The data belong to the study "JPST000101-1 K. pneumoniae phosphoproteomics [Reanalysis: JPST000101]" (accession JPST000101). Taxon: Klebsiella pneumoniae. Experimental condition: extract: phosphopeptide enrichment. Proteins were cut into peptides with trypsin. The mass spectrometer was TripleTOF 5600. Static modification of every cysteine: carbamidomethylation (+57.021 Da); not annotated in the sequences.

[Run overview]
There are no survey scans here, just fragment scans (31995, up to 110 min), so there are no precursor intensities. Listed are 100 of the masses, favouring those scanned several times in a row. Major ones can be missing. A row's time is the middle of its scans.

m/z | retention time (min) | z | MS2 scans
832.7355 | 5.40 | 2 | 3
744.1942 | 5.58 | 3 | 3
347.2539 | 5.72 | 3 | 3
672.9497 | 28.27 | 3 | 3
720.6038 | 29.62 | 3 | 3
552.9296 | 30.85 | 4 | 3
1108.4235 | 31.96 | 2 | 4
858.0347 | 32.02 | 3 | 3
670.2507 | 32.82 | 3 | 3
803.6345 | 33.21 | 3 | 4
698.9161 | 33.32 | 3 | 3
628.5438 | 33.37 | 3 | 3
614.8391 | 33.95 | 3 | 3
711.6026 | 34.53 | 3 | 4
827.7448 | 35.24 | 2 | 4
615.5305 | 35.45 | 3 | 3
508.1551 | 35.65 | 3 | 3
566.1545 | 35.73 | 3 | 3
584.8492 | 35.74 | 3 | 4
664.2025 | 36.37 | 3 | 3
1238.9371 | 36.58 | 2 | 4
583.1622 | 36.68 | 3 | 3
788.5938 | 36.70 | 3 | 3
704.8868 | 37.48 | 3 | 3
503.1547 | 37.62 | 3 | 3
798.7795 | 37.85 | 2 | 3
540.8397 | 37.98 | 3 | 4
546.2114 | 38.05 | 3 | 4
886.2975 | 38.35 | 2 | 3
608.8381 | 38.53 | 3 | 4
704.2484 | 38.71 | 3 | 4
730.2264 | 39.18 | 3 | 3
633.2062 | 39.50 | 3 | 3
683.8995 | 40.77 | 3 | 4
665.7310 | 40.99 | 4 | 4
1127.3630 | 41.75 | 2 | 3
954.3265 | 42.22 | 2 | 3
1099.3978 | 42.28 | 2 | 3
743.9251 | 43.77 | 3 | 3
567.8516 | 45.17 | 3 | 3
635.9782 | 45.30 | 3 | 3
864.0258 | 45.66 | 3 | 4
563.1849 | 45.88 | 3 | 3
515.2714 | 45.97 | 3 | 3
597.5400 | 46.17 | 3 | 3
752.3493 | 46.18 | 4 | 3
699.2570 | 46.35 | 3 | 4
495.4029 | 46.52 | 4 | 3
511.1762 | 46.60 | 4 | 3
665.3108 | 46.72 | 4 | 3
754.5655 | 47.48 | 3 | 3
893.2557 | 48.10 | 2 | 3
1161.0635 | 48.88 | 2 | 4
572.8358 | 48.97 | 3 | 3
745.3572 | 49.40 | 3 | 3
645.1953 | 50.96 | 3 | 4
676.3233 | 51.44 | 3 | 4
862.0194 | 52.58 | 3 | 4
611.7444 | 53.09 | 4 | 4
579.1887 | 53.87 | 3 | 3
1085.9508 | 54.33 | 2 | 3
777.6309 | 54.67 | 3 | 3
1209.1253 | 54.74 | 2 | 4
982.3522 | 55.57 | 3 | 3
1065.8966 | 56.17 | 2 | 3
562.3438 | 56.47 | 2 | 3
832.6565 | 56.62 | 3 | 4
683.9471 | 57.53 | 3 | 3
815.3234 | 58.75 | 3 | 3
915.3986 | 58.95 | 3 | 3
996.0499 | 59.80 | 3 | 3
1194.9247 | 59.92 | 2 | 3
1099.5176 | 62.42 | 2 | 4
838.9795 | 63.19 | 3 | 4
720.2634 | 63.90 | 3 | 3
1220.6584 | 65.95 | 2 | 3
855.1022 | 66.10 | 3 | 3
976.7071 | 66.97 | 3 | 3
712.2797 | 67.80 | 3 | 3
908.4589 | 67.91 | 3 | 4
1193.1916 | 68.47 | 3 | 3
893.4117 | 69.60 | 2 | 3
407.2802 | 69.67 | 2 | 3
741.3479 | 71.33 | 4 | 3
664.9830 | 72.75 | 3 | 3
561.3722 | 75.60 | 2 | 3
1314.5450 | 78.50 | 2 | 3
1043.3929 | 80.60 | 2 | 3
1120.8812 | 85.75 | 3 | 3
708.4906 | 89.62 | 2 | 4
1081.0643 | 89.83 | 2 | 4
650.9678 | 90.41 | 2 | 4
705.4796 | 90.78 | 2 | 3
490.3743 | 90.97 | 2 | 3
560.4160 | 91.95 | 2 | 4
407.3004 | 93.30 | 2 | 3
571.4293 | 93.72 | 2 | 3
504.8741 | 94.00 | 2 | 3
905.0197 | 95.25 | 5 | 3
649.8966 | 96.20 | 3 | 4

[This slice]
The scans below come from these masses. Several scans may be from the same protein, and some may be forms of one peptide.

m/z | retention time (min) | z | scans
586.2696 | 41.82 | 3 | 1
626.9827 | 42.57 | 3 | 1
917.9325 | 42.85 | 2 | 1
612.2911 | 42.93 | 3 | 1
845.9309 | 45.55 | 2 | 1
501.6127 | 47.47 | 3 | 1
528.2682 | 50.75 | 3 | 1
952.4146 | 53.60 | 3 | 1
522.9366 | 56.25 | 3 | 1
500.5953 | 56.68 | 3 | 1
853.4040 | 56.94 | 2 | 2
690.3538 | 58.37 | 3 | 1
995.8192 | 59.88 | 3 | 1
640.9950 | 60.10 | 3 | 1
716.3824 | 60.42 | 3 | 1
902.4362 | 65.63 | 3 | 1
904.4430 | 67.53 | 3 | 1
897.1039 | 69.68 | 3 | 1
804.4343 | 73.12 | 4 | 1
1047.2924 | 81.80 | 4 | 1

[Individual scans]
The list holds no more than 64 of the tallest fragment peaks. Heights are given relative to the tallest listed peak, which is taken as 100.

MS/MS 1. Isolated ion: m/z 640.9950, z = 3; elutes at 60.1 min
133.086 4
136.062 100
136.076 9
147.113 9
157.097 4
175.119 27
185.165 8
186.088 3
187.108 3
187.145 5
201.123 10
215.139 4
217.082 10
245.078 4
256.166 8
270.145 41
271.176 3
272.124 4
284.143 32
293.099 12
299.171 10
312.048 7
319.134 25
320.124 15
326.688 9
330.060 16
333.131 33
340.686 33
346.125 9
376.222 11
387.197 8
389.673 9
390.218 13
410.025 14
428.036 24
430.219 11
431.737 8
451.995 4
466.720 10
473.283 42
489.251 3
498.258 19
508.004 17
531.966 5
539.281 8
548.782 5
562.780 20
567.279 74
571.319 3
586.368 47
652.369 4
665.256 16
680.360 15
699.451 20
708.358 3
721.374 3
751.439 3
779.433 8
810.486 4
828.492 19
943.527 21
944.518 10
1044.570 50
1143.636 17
Peptide: S(ph)RGFHLVTDEILGQIR
Estimated probability: 99%
Source protein: YjbQ family protein (IE987_03335, A0A927DLG1)
Annotated peaks: y_1 at 175.119; GQ internal at 186.088; VT internal at 201.123; TD internal at 217.082; DE internal at 245.078; y_2-NH3 at 271.176; b_5-H3PO4^2 at 284.143; LGQ internal at 299.171; b_5^2 at 333.131; b_6-H3PO4^2 at 340.686; TDE internal at 346.125; b_6^2 at 389.673; b_7-H3PO4^2 at 390.218; b_4-H3PO4 at 430.219; y_4 at 473.283; b_9-H3PO4^2 at 498.258; b_10-H3PO4^2 at 562.780; b_5-H3PO4 at 567.279; y_5 at 586.368; b_5 at 665.256; b_6-H3PO4 at 680.360; y_6 at 699.451; b_7-H3PO4 at 779.433; y_7-H2O at 810.486; y_7 at 828.492; y_8 at 943.527; y_9 at 1044.570; y_10 at 1143.636

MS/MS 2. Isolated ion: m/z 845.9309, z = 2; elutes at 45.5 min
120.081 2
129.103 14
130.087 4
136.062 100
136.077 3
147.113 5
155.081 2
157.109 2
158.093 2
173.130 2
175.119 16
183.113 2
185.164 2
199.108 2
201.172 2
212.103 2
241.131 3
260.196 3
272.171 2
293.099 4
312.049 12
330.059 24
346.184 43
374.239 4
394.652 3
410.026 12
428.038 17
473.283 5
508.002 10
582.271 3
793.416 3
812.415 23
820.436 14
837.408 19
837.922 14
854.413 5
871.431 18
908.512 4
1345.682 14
Peptide: RELGSVNDFIVDGNR
Estimated probability: 60%
Source protein: Outer membrane protein assembly factor BamB (bamB, A0AB73W887), if the peptide is right
Annotated peaks: imm F at 120.081; y_1-H2O at 157.109; y_1-NH3 at 158.093; y_1 at 175.119; y_3 at 346.184; y_7 at 820.436; b_8 at 871.431; b_12 at 1345.682

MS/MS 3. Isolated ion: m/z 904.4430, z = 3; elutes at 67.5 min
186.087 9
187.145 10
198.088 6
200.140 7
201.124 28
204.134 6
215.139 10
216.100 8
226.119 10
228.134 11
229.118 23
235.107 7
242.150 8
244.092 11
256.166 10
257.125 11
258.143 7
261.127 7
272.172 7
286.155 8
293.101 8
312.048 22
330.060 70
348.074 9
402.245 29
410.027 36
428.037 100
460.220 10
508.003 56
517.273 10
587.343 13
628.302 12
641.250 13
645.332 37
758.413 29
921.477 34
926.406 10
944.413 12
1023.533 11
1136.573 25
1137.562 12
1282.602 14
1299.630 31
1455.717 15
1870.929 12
Peptide: VWTGGGDEAALAQGVYNTYIQDNLR
Estimated probability: 90%
Source protein: Fumarate hydratase class I (fumA, A0AAX2NGI9)
Annotated peaks: TGG-H2O internal at 198.088; TGG internal at 216.100; AAL internal at 256.166; AQG internal at 257.125; b_2 at 286.155; y_3 at 402.245; y_4 at 517.273; y_5-NH3 at 628.302; y_5 at 645.332; y_6 at 758.413; y_7 at 921.477; b_10-H2O at 926.406; b_10 at 944.413; y_9 at 1136.573; y_10-NH3 at 1282.602; y_10 at 1299.630; y_12 at 1455.717

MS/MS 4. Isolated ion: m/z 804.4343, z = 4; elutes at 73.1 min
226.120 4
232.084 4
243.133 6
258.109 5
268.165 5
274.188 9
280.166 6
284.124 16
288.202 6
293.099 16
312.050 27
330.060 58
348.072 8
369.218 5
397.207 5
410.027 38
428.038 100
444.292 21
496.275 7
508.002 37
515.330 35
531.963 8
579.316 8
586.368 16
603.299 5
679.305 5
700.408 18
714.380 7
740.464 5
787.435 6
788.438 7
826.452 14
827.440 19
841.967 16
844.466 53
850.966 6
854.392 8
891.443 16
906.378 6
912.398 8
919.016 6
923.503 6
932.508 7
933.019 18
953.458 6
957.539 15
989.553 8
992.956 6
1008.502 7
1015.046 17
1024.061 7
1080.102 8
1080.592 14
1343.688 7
Peptide: S(ph)LPADLVIIASHRPDITTYLLGSNAAAVVR at M+1
Estimated probability: 45%
Close rivals: SLPADLVIIAS(ph)HRPDITTYLLGSNAAAVVR at M+1 (confidence 15%); SLPADLVIIASHRPDITTY(ph)LLGSNAAAVVR at M+1 (confidence 15%); SLPADLVIIASHRPDIT(ph)TYLLGSNAAAVVR at M+1 (confidence 5%)
The doubt is over which residue is modified.
Source protein: Universal stress protein F (uspF, A0A377WHB3)
Annotated peaks for the first candidate: y_2 at 274.188; b_3-H3PO4 at 280.166; PAD internal at 284.124; LPAD internal at 397.207; y_4 at 444.292; PADLV internal at 496.275; y_5 at 515.330; b_6-H3PO4 at 579.316; y_6 at 586.368; y_7 at 700.408; y_20^3 at 714.380; y_8 at 787.435; y_8 M+1 at 788.438; y_9-H2O at 826.452; y_9-NH3 at 827.440; y_9 at 844.466; y_10 at 957.539; b_20-H3PO4^2 at 1080.102

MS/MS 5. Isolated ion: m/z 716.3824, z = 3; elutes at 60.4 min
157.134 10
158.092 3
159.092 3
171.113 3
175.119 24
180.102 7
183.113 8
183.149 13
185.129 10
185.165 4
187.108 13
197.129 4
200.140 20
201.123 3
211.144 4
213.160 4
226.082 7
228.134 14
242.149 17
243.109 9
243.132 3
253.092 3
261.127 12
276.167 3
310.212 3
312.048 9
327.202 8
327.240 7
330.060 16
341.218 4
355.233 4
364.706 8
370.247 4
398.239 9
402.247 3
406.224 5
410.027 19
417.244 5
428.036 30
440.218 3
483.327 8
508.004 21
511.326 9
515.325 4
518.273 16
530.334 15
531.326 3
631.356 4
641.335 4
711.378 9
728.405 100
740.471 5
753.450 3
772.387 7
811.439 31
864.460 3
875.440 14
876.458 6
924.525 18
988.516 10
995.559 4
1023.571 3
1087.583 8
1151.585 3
Peptide: LAGIGVIENQYLM(ox)PLNQTR at M+1
Estimated probability: 98%
Source protein: YfdX family protein (GJJ08_003295, A0A6B5N277)
Annotated peaks: a_2 at 157.134; y_1-NH3 at 158.092; y_1 at 175.119; b_2 at 185.129; GIG internal at 228.134; b_3 at 242.149; y_2 at 276.167; GIGV internal at 327.202; a_4 at 327.240; b_4 at 355.233; y_6^2 at 364.706; a_6 at 483.327; b_6 at 511.326; y_4 at 518.273; y_5 at 631.356; y_6-NH3 at 711.378; y_6 at 728.405; b_8 at 753.450; y_7-CH4SO at 811.439; y_7 at 875.440; y_8-CH4SO at 924.525; y_8 at 988.516; b_10 at 995.559; y_9-CH4SO at 1087.583; y_9 at 1151.585

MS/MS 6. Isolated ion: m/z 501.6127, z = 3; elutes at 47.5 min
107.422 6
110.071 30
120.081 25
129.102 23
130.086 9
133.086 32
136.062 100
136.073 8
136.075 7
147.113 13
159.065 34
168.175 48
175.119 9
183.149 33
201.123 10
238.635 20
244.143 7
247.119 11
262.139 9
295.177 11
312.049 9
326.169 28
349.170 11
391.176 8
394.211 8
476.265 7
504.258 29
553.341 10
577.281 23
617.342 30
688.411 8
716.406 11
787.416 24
Peptide: SRM(ox)ILVPIDISDK
Estimated probability: 99%
Source protein: Universal stress protein F (uspF, A0A377WHB3)
Annotated peaks: y_1-H2O at 129.102; y_1-NH3 at 130.086; y_1 at 147.113; b_2 at 244.143; y_2 at 262.139; PID internal at 326.169; y_3 at 349.170; b_3 at 391.176; y_7^2 at 394.211; a_4 at 476.265; b_4 at 504.258; b_5-CH4SO at 553.341; y_5 at 577.281; b_5 at 617.342; a_6 at 688.411; b_6 at 716.406; y_7 at 787.416

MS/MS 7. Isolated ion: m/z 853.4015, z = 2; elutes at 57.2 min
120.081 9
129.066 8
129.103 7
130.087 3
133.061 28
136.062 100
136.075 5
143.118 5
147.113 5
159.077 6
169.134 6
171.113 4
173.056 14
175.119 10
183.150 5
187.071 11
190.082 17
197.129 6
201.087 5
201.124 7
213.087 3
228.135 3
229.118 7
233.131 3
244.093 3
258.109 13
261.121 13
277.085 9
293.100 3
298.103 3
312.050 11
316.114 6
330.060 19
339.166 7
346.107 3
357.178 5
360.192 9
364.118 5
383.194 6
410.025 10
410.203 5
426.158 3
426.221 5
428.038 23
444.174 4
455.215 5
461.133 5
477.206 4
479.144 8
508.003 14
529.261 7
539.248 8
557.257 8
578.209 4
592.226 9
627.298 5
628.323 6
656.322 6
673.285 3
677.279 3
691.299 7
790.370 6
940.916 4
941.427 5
Peptide: GAEEGIVVDSEM(ox)LVAGN
Estimated probability: 99%
Source protein: YfdX family protein (GJJ08_003295, A0A6B5N277)
Annotated peaks: b_2 at 129.066; y_1 at 133.061; y_2-NH3 at 173.056; y_2 at 190.082; VAG internal at 228.135; y_3-NH3 at 244.093; b_3 at 258.109; y_3 at 261.121; EEG-H2O internal at 298.103; EEG internal at 316.114; SEM(ox)-H2O internal at 346.107; y_4 at 360.192; SEM(ox) internal at 364.118; b_5-H2O at 426.158; b_5 at 444.174; DSEM(ox) internal at 479.144; a_6 at 529.261; b_6-H2O at 539.248; b_6 at 557.257; b_7 at 656.322

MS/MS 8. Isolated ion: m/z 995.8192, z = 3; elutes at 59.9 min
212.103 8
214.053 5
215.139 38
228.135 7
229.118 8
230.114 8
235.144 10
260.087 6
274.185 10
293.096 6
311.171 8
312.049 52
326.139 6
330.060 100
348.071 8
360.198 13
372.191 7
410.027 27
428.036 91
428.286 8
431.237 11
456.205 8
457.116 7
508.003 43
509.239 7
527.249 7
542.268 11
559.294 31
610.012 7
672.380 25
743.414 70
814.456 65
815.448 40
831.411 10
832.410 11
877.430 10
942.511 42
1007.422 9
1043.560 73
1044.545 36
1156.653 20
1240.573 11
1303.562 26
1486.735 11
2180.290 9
Peptide: TLLMDEQDHGYPVSGDALTQAAIQAANR
Estimated probability: 85%
Annotated peaks: TQ-H2O internal at 212.103; b_2 at 215.139; TQ internal at 230.114; SGD internal at 260.087; y_3 at 360.198; TQAA internal at 372.191; y_4 at 431.237; PVSGDA internal at 527.249; y_5-NH3 at 542.268; y_5 at 559.294; y_6 at 672.380; y_7 at 743.414; y_8 at 814.456; y_9 at 942.511; y_10 at 1043.560; y_11 at 1156.653; b_11 at 1303.562

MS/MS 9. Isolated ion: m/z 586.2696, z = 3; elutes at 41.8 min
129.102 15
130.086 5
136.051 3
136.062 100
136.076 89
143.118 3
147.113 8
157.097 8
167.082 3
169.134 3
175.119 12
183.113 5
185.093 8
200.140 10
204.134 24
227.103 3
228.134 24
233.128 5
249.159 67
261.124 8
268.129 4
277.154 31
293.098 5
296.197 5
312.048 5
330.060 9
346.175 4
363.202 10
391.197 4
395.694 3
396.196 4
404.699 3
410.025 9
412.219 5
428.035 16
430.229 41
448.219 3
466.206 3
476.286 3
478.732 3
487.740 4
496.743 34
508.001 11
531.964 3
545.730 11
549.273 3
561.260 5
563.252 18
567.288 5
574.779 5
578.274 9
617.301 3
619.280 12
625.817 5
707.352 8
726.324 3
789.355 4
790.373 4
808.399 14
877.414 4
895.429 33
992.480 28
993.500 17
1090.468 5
Peptide: GGIYLYPSTAS(ph)HPEGK
Estimated probability: 65%
Close rivals: GGIYLYPST(ph)ASHPEGK (confidence 30%)
The doubt is over which residue is modified.
Source protein: Fructose-1,6-bisphosphatase class 1 (fbp, A6THE3)
Annotated peaks for the first candidate: y_1-H2O at 129.102; y_1-NH3 at 130.086; imm Y at 136.076; y_1 at 147.113; PS-CO internal at 157.097; PS-H2O internal at 167.082; PS internal at 185.093; a_3 at 200.140; y_2 at 204.134; PE internal at 227.103; b_3 at 228.134; YP-CO internal at 233.128; IY-CO internal at 249.159; YP internal at 261.124; IY internal at 277.154; a_4 at 363.202; b_4 at 391.197; y_8-H3PO4^2 at 404.699; y_4-H2O at 412.219; y_4 at 430.229; y_9-H3PO4^2 at 448.219; y_10-H3PO4^2 at 496.743; y_10^2 at 545.730; y_5-H2O at 549.273; y_5 at 567.288; y_11-H3PO4^2 at 578.274; y_7-H3PO4 at 707.352; y_8-H3PO4 at 808.399; y_9-H3PO4 at 895.429; y_10-H3PO4 at 992.480

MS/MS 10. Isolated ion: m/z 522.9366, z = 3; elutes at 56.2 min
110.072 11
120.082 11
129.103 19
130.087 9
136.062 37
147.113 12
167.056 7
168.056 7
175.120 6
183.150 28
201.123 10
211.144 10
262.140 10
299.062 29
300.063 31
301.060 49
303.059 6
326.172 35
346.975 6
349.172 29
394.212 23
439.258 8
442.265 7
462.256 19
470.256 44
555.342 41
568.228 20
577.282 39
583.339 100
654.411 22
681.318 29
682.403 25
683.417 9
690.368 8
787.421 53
Relative to scan 6, the neutral mass is about 63.97 Da heavier. The peaks in common include scan 6's y_1, y_2, y_3, y_5, y_7 and y_7^2. Shifted by that mass: that scan's b_4 to 568.228, b_5 to 681.318.
Peptide: S(ph)RMILVPIDISDK
Estimated probability: 99%
Source protein: Universal stress protein F (uspF, A0A377WHB3)
Annotated peaks: y_1-H2O at 129.103; y_1-NH3 at 130.087; y_1 at 147.113; PI-CO internal at 183.150; IS internal at 201.123; PI internal at 211.144; y_2 at 262.140; PID internal at 326.172; y_3 at 349.172; y_7^2 at 394.212; PIDI internal at 439.258; y_4 at 462.256; b_4-H3PO4 at 470.256; b_4 at 568.228; y_5 at 577.282; b_5-H3PO4 at 583.339; b_5 at 681.318; b_6-H3PO4 at 682.403; y_6 at 690.368; y_7 at 787.421

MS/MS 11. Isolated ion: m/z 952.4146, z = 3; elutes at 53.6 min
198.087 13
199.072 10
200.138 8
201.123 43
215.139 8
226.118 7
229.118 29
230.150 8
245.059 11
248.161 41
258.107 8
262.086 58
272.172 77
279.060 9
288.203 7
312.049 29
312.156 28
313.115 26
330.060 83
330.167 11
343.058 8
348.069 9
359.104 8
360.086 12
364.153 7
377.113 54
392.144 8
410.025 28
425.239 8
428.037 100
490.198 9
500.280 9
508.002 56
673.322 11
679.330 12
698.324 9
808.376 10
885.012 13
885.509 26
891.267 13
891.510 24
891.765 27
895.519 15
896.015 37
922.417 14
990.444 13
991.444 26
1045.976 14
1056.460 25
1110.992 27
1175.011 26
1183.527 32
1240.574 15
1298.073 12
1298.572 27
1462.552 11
Peptide: NM(ox)DLEQECEQLREELNETNSETK
Estimated probability: 90%
Source protein: DNA-directed RNA polymerase subunit beta' (rpoC, A6TGP1)
Annotated peaks: b_2-CH4SO at 198.087; y_2-H2O at 230.150; b_2-NH3 at 245.059; y_2 at 248.161; b_2 at 262.086; b_3-CH4SO at 313.115; b_3-H2O at 359.104; b_3-NH3 at 360.086; b_3 at 377.113; b_4 at 490.198; y_6 at 679.330; y_7 at 808.376; y_8 at 922.417; y_16^2 at 990.444; y_17-H2O^2 at 1045.976; y_19-NH3^2 at 1175.011; y_19^2 at 1183.527

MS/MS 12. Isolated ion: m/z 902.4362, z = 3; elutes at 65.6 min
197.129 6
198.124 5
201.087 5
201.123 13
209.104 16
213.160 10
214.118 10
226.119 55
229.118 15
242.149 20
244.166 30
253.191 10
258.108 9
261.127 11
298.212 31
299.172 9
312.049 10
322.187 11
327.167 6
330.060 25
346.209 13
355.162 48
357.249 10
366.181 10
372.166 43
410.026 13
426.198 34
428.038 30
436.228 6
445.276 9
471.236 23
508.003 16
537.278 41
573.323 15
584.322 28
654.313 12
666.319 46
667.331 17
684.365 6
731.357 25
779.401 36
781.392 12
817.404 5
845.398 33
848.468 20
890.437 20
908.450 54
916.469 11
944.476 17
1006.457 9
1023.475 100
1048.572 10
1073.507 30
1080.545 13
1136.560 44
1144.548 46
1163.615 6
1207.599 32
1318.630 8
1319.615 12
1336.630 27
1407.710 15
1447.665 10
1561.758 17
Peptide: AHYVLM(ox)NVEAPQEAIDELETNFR
Estimated probability: 99%
Source protein: Small ribosomal subunit protein bS6 (rpsF, A6THB1)
Annotated peaks: PQ-CO internal at 198.124; EA internal at 201.087; VE-CO internal at 201.123; b_2 at 209.104; VL internal at 213.160; NV internal at 214.118; PQ internal at 226.119; VE internal at 229.118; QE internal at 258.108; LM(ox) internal at 261.127; y_2 at 322.187; PQE internal at 355.162; b_6^2 at 366.181; b_3 at 372.166; EAPQ internal at 426.198; y_3 at 436.228; b_4 at 471.236; y_4 at 537.278; b_5 at 584.322; PQEAID internal at 654.313; y_5 at 666.319; b_6 at 731.357; y_6 at 779.401; a_7 at 817.404; b_7 at 845.398; y_7-H2O at 890.437; y_7 at 908.450; a_8 at 916.469; b_8 at 944.476; y_8-NH3 at 1006.457; y_8 at 1023.475; b_9 at 1073.507; b_10-CH4SO at 1080.545; y_9 at 1136.560; b_10 at 1144.548; y_10 at 1207.599; y_11-H2O at 1318.630; y_11-NH3 at 1319.615; y_11 at 1336.630; y_12-NH3 at 1447.665; y_13 at 1561.758

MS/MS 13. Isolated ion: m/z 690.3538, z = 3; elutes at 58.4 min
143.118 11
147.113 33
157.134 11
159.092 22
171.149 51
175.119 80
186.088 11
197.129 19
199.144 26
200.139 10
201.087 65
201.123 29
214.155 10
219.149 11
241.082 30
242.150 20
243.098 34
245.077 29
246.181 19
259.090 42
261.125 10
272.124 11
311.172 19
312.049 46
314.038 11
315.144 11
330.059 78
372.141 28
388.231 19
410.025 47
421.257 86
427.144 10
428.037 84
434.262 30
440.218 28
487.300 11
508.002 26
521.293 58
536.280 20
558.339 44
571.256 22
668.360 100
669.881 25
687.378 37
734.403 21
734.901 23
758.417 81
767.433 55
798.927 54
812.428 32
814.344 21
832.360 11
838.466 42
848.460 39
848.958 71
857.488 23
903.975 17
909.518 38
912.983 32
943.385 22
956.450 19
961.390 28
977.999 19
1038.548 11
Peptide: VVWQGEAADAGQVAEAVAAAR
Estimated probability: 90%
Source protein: N-succinylglutamate 5-semialdehyde dehydrogenase (astD, A6T7T5)
Annotated peaks: imm W at 159.092; a_2 at 171.149; y_1 at 175.119; b_2 at 199.144; y_4 at 388.231; y_5 at 487.300; y_6 at 558.339; y_7 at 687.378; y_8 at 758.417; y_9 at 857.488; b_9 at 956.450
Further peaks fit a co-eluting peptide: QISQMEDEAEAAVFSSTVK/3 at m/z 690.66, with y_1 at 147.113; b_2 at 242.150; y_2 at 246.181; y_4 at 434.262; y_5 at 521.293; y_6 at 668.360; y_7 at 767.433; y_8 at 838.466; b_8 at 961.390; y_10 at 1038.548

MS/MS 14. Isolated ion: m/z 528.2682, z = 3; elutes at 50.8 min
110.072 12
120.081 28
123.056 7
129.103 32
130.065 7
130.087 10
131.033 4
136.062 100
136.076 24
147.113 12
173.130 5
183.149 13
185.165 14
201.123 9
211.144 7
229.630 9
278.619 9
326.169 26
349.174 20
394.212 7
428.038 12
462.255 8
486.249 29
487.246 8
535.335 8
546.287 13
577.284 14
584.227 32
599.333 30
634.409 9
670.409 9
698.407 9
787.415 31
Against scan 10, this peptide measures about 15.99 Da heavier. The peaks in common include that scan's y_1, y_3, y_4, y_5, y_7 and y_7^2. Moved by the same mass: scan 10's b_4 to 584.227.
Peptide: S(ph)RM(ox)ILVPIDISDK
Estimated probability: 99%
Source protein: Universal stress protein F (uspF, A0A377WHB3)
Annotated peaks: y_1-H2O at 129.103; y_1-NH3 at 130.087; y_1 at 147.113; PID internal at 326.169; y_3 at 349.174; y_7^2 at 394.212; y_4 at 462.255; b_4-H3PO4 at 486.249; y_5 at 577.284; b_4 at 584.227; b_5-H3PO4 at 599.333; b_6-H3PO4 at 698.407; y_7 at 787.415

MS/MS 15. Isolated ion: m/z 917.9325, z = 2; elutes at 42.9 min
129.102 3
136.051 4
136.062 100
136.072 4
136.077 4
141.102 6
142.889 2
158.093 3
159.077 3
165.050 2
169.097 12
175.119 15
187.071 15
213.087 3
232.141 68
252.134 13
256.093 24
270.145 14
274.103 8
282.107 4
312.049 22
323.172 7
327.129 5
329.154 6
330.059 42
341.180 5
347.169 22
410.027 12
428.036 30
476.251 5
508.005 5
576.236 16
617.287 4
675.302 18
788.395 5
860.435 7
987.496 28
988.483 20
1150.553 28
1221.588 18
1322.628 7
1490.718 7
Peptide: GESAPATAYGAAIVGGDN(deam)GR
Estimated probability: 99%
Source protein: Outer membrane protein assembly factor BamB (bamB, A0AB73W887)
Annotated peaks: imm Y at 136.077; AP-CO internal at 141.102; y_1-NH3 at 158.093; a_2 at 159.077; AP internal at 169.097; y_1 at 175.119; b_2 at 187.071; y_2 at 232.141; PAT-H2O internal at 252.134; b_3-H2O at 256.093; PAT internal at 270.145; b_3 at 274.103; b_4-H2O at 327.129; y_3-H2O at 329.154; APAT internal at 341.180; y_3 at 347.169; y_6 at 576.236; y_7 at 675.302; y_8 at 788.395; y_11 at 987.496; y_12 at 1150.553; y_13 at 1221.588; y_14 at 1322.628; y_16 at 1490.718

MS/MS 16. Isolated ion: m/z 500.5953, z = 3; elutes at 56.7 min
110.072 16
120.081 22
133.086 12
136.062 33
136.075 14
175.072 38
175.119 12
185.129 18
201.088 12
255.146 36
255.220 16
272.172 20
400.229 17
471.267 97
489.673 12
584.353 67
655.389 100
Peptide: DSSEAELLALAQPR
Estimated probability: 90%
Source protein: Imidazolonepropionase (hutI, A6T6K7)
Annotated peaks: a_2 at 175.072; y_1 at 175.119; LA internal at 185.129; EA internal at 201.088; y_2-NH3 at 255.146; y_2 at 272.172; y_3 at 400.229; y_4 at 471.267; y_5 at 584.353; y_6 at 655.389

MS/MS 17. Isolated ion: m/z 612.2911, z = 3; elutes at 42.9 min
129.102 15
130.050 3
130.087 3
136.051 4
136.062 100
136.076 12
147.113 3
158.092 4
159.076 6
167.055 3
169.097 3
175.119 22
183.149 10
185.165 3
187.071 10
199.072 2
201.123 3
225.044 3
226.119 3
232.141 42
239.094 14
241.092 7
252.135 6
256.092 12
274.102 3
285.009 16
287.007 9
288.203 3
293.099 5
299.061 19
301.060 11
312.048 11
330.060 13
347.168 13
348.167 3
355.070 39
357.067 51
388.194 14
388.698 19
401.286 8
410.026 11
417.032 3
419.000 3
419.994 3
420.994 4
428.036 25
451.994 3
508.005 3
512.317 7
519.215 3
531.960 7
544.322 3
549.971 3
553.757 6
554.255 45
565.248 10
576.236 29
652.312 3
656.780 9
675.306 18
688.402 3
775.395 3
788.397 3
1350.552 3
The same neutral mass as scan 15, at another charge and at about the same time. The peaks in common include that scan's b_2, b_3, y_1, y_2, y_3, y_6, y_7 and y_8.
Peptide: GESAPATAYGAAIVGGDN(deam)GR
Estimated probability: 90%
Source protein: Outer membrane protein assembly factor BamB (bamB, A0AB73W887)
Annotated peaks: imm Y at 136.076; y_1-NH3 at 158.092; a_2 at 159.076; y_1 at 175.119; b_2 at 187.071; y_2 at 232.141; b_3-H2O at 256.092; b_3 at 274.102; y_3 at 347.168; y_5 at 519.215; y_6 at 576.236; y_7 at 675.306; y_8 at 788.397

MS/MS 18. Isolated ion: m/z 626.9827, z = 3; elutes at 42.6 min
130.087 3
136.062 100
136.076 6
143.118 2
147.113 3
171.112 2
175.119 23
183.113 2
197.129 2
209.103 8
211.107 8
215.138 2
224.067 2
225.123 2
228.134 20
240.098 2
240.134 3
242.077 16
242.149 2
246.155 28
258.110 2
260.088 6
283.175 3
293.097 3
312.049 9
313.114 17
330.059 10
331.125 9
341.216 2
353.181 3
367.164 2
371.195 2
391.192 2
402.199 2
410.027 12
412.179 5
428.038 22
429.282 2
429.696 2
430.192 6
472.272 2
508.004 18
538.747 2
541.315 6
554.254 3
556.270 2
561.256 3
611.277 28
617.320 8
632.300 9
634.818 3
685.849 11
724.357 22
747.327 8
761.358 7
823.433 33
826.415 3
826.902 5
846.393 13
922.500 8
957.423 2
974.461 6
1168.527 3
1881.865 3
Peptide: VQLQELGHQVDAAEDAR
Estimated probability: 99%
Source protein: DNA-binding transcriptional regulator PhoP (phoP_1, A0A377WKX8)
Annotated peaks: y_1 at 175.119; b_2-NH3 at 211.107; b_2 at 228.134; y_2 at 246.155; DAA internal at 258.110; b_3 at 341.216; LQE-H2O internal at 353.181; LQE internal at 371.195; y_10^2 at 556.270; y_5 at 561.256; y_6 at 632.300; y_7 at 747.327; y_14-NH3^2 at 761.358; y_15^2 at 826.415; y_8 at 846.393; y_9-NH3 at 957.423; y_9 at 974.461; y_11 at 1168.527
Further peaks fit a co-eluting peptide: DGSAVVLGYTDR/2 at m/z 626.81, with b_3 at 260.088; b_4 at 331.125; y_3 at 391.192; b_5 at 430.192; y_4 at 554.254; y_5 at 611.277; y_6 at 724.357; y_7 at 823.433; y_8 at 922.500

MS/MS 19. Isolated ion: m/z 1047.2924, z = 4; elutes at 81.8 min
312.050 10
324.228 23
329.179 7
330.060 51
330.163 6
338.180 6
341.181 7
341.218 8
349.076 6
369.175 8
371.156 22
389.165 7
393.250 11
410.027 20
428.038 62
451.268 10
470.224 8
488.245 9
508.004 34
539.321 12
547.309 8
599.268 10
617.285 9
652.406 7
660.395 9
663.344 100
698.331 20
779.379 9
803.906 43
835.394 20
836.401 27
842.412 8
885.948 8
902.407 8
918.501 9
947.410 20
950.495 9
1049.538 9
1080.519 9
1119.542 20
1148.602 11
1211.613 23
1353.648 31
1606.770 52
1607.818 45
Peptide: SATEVEVPVIGGHS(ph)GVTILPLLSQIPGVSFSDQEIADLTK at M+2
Estimated probability: 25%
Close rivals: SATEVEVPVIGGHSGVT(ph)ILPLLSQIPGVSFSDQEIADLTK at M+2 (confidence 15%); SATEVEVPVIGGHSGVTILPLLS(ph)QIPGVSFSDQEIADLTK at M+2 (confidence 15%)
The doubt is over which residue is modified.
Source protein: Malate dehydrogenase (mdh, A6TEQ3), if the peptide is right
Annotated peaks for the first candidate: ILP internal at 324.228; LSQ internal at 329.179; PGVS internal at 341.181; b_4-H2O at 371.156; b_4 at 389.165; b_5-H2O at 470.224; b_5 at 488.245; PLLSQ internal at 539.321; y_5 at 547.309; b_6-H2O at 599.268; b_6 at 617.285; PLLSQI internal at 652.406; y_6 at 660.395; b_7-H2O at 698.331; y_15^2 at 803.906; y_10 at 1119.542; y_12 at 1353.648; y_15 at 1606.770

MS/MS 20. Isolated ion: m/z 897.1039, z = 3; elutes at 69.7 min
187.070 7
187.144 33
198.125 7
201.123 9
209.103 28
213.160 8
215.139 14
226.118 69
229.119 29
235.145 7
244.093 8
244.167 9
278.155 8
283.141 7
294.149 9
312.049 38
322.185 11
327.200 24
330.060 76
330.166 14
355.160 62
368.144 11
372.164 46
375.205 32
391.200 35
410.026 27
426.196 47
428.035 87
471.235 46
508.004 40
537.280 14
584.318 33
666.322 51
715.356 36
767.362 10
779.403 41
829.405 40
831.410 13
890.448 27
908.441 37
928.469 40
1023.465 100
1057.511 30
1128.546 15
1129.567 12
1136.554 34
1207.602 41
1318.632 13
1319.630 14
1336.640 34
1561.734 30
Compared with scan 12, the neutral mass is about 16.00 Da lighter. Recurring here: that scan's y_5, y_6, y_7, y_8, y_9, y_10, y_11 and y_13. Moved by the same mass: that scan's b_6 to 715.356, b_7 to 829.405, b_8 to 928.469, b_9 to 1057.511, b_10 to 1128.546.
Peptide: AHYVLMNVEAPQEAIDELETNFR
Estimated probability: 99%
Source protein: Small ribosomal subunit protein bS6 (rpsF, A6THB1)
Annotated peaks: PQ-CO internal at 198.125; VE-CO internal at 201.123; b_2 at 209.103; VL internal at 213.160; PQ internal at 226.118; VE internal at 229.119; y_2 at 322.185; PQE internal at 355.160; b_3 at 372.164; EAPQ internal at 426.196; b_4 at 471.235; y_4 at 537.280; b_5 at 584.318; y_5 at 666.322; b_6 at 715.356; y_6 at 779.403; b_7 at 829.405; y_7-H2O at 890.448; y_7 at 908.441; b_8 at 928.469; y_8 at 1023.465; b_9 at 1057.511; b_10 at 1128.546; y_9 at 1136.554; y_10 at 1207.602; y_11-H2O at 1318.632; y_11-NH3 at 1319.630; y_11 at 1336.640; y_13 at 1561.734

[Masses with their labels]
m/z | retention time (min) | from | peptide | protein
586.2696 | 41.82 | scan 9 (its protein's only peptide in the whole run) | GGIYLYPSTAS(ph)HPEGK (site uncertain) | fbp (rests on one peptide)
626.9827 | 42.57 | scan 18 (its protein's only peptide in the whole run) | VQLQELGHQVDAAEDAR | DNA-binding transcriptional regulator PhoP (A0A377WKX8) (rests on one peptide)
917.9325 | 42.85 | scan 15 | GESAPATAYGAAIVGGDN(deam)GR | bamB
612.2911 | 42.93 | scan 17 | GESAPATAYGAAIVGGDN(deam)GR | bamB
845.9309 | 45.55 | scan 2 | RELGSVNDFIVDGNR (uncertain) | bamB, if the peptide is right
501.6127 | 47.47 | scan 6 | SRM(ox)ILVPIDISDK | uspF
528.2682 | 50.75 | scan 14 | S(ph)RM(ox)ILVPIDISDK | uspF
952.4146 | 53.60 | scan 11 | NM(ox)DLEQECEQLREELNETNSETK | rpoC
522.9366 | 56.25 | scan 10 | S(ph)RMILVPIDISDK | uspF
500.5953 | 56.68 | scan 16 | DSSEAELLALAQPR | hutI
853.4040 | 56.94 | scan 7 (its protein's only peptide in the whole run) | GAEEGIVVDSEM(ox)LVAGN | YfdX family protein (A0A6B5N277) (rests on one peptide)
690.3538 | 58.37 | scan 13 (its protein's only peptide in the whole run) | VVWQGEAADAGQVAEAVAAAR | astD (rests on one peptide)
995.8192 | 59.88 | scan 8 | TLLMDEQDHGYPVSGDALTQAAIQAANR | -
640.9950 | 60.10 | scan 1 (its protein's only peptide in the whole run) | S(ph)RGFHLVTDEILGQIR | YjbQ family protein (A0A927DLG1) (rests on one peptide)
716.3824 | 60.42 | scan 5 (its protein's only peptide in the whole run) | LAGIGVIENQYLM(ox)PLNQTR at M+1 | YfdX family protein (A0A6B5N277) (rests on one peptide)
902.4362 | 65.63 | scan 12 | AHYVLM(ox)NVEAPQEAIDELETNFR | rpsF
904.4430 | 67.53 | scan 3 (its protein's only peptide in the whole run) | VWTGGGDEAALAQGVYNTYIQDNLR | fumA (rests on one peptide)
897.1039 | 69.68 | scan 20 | AHYVLMNVEAPQEAIDELETNFR | rpsF
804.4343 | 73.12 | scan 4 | S(ph)LPADLVIIASHRPDITTYLLGSNAAAVVR at M+1 (site uncertain) | uspF
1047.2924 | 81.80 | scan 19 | SATEVEVPVIGGHS(ph)GVTILPLLSQIPGVSFSDQEIADLTK at M+2 (only a guess) | mdh, if the peptide is right

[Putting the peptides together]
- Scans 4, 6, 10 and 14: 2 peptides of Universal stress protein F (uspF, A0A377WHB3). These scans cover residues 2-14 and 105-134 of its 212 residues.
- Scans 5 and 7: 2 peptides of YfdX family protein (GJJ08_003295, A0A6B5N277). These scans cover residues 165-183 and 207-223 of its 223 residues.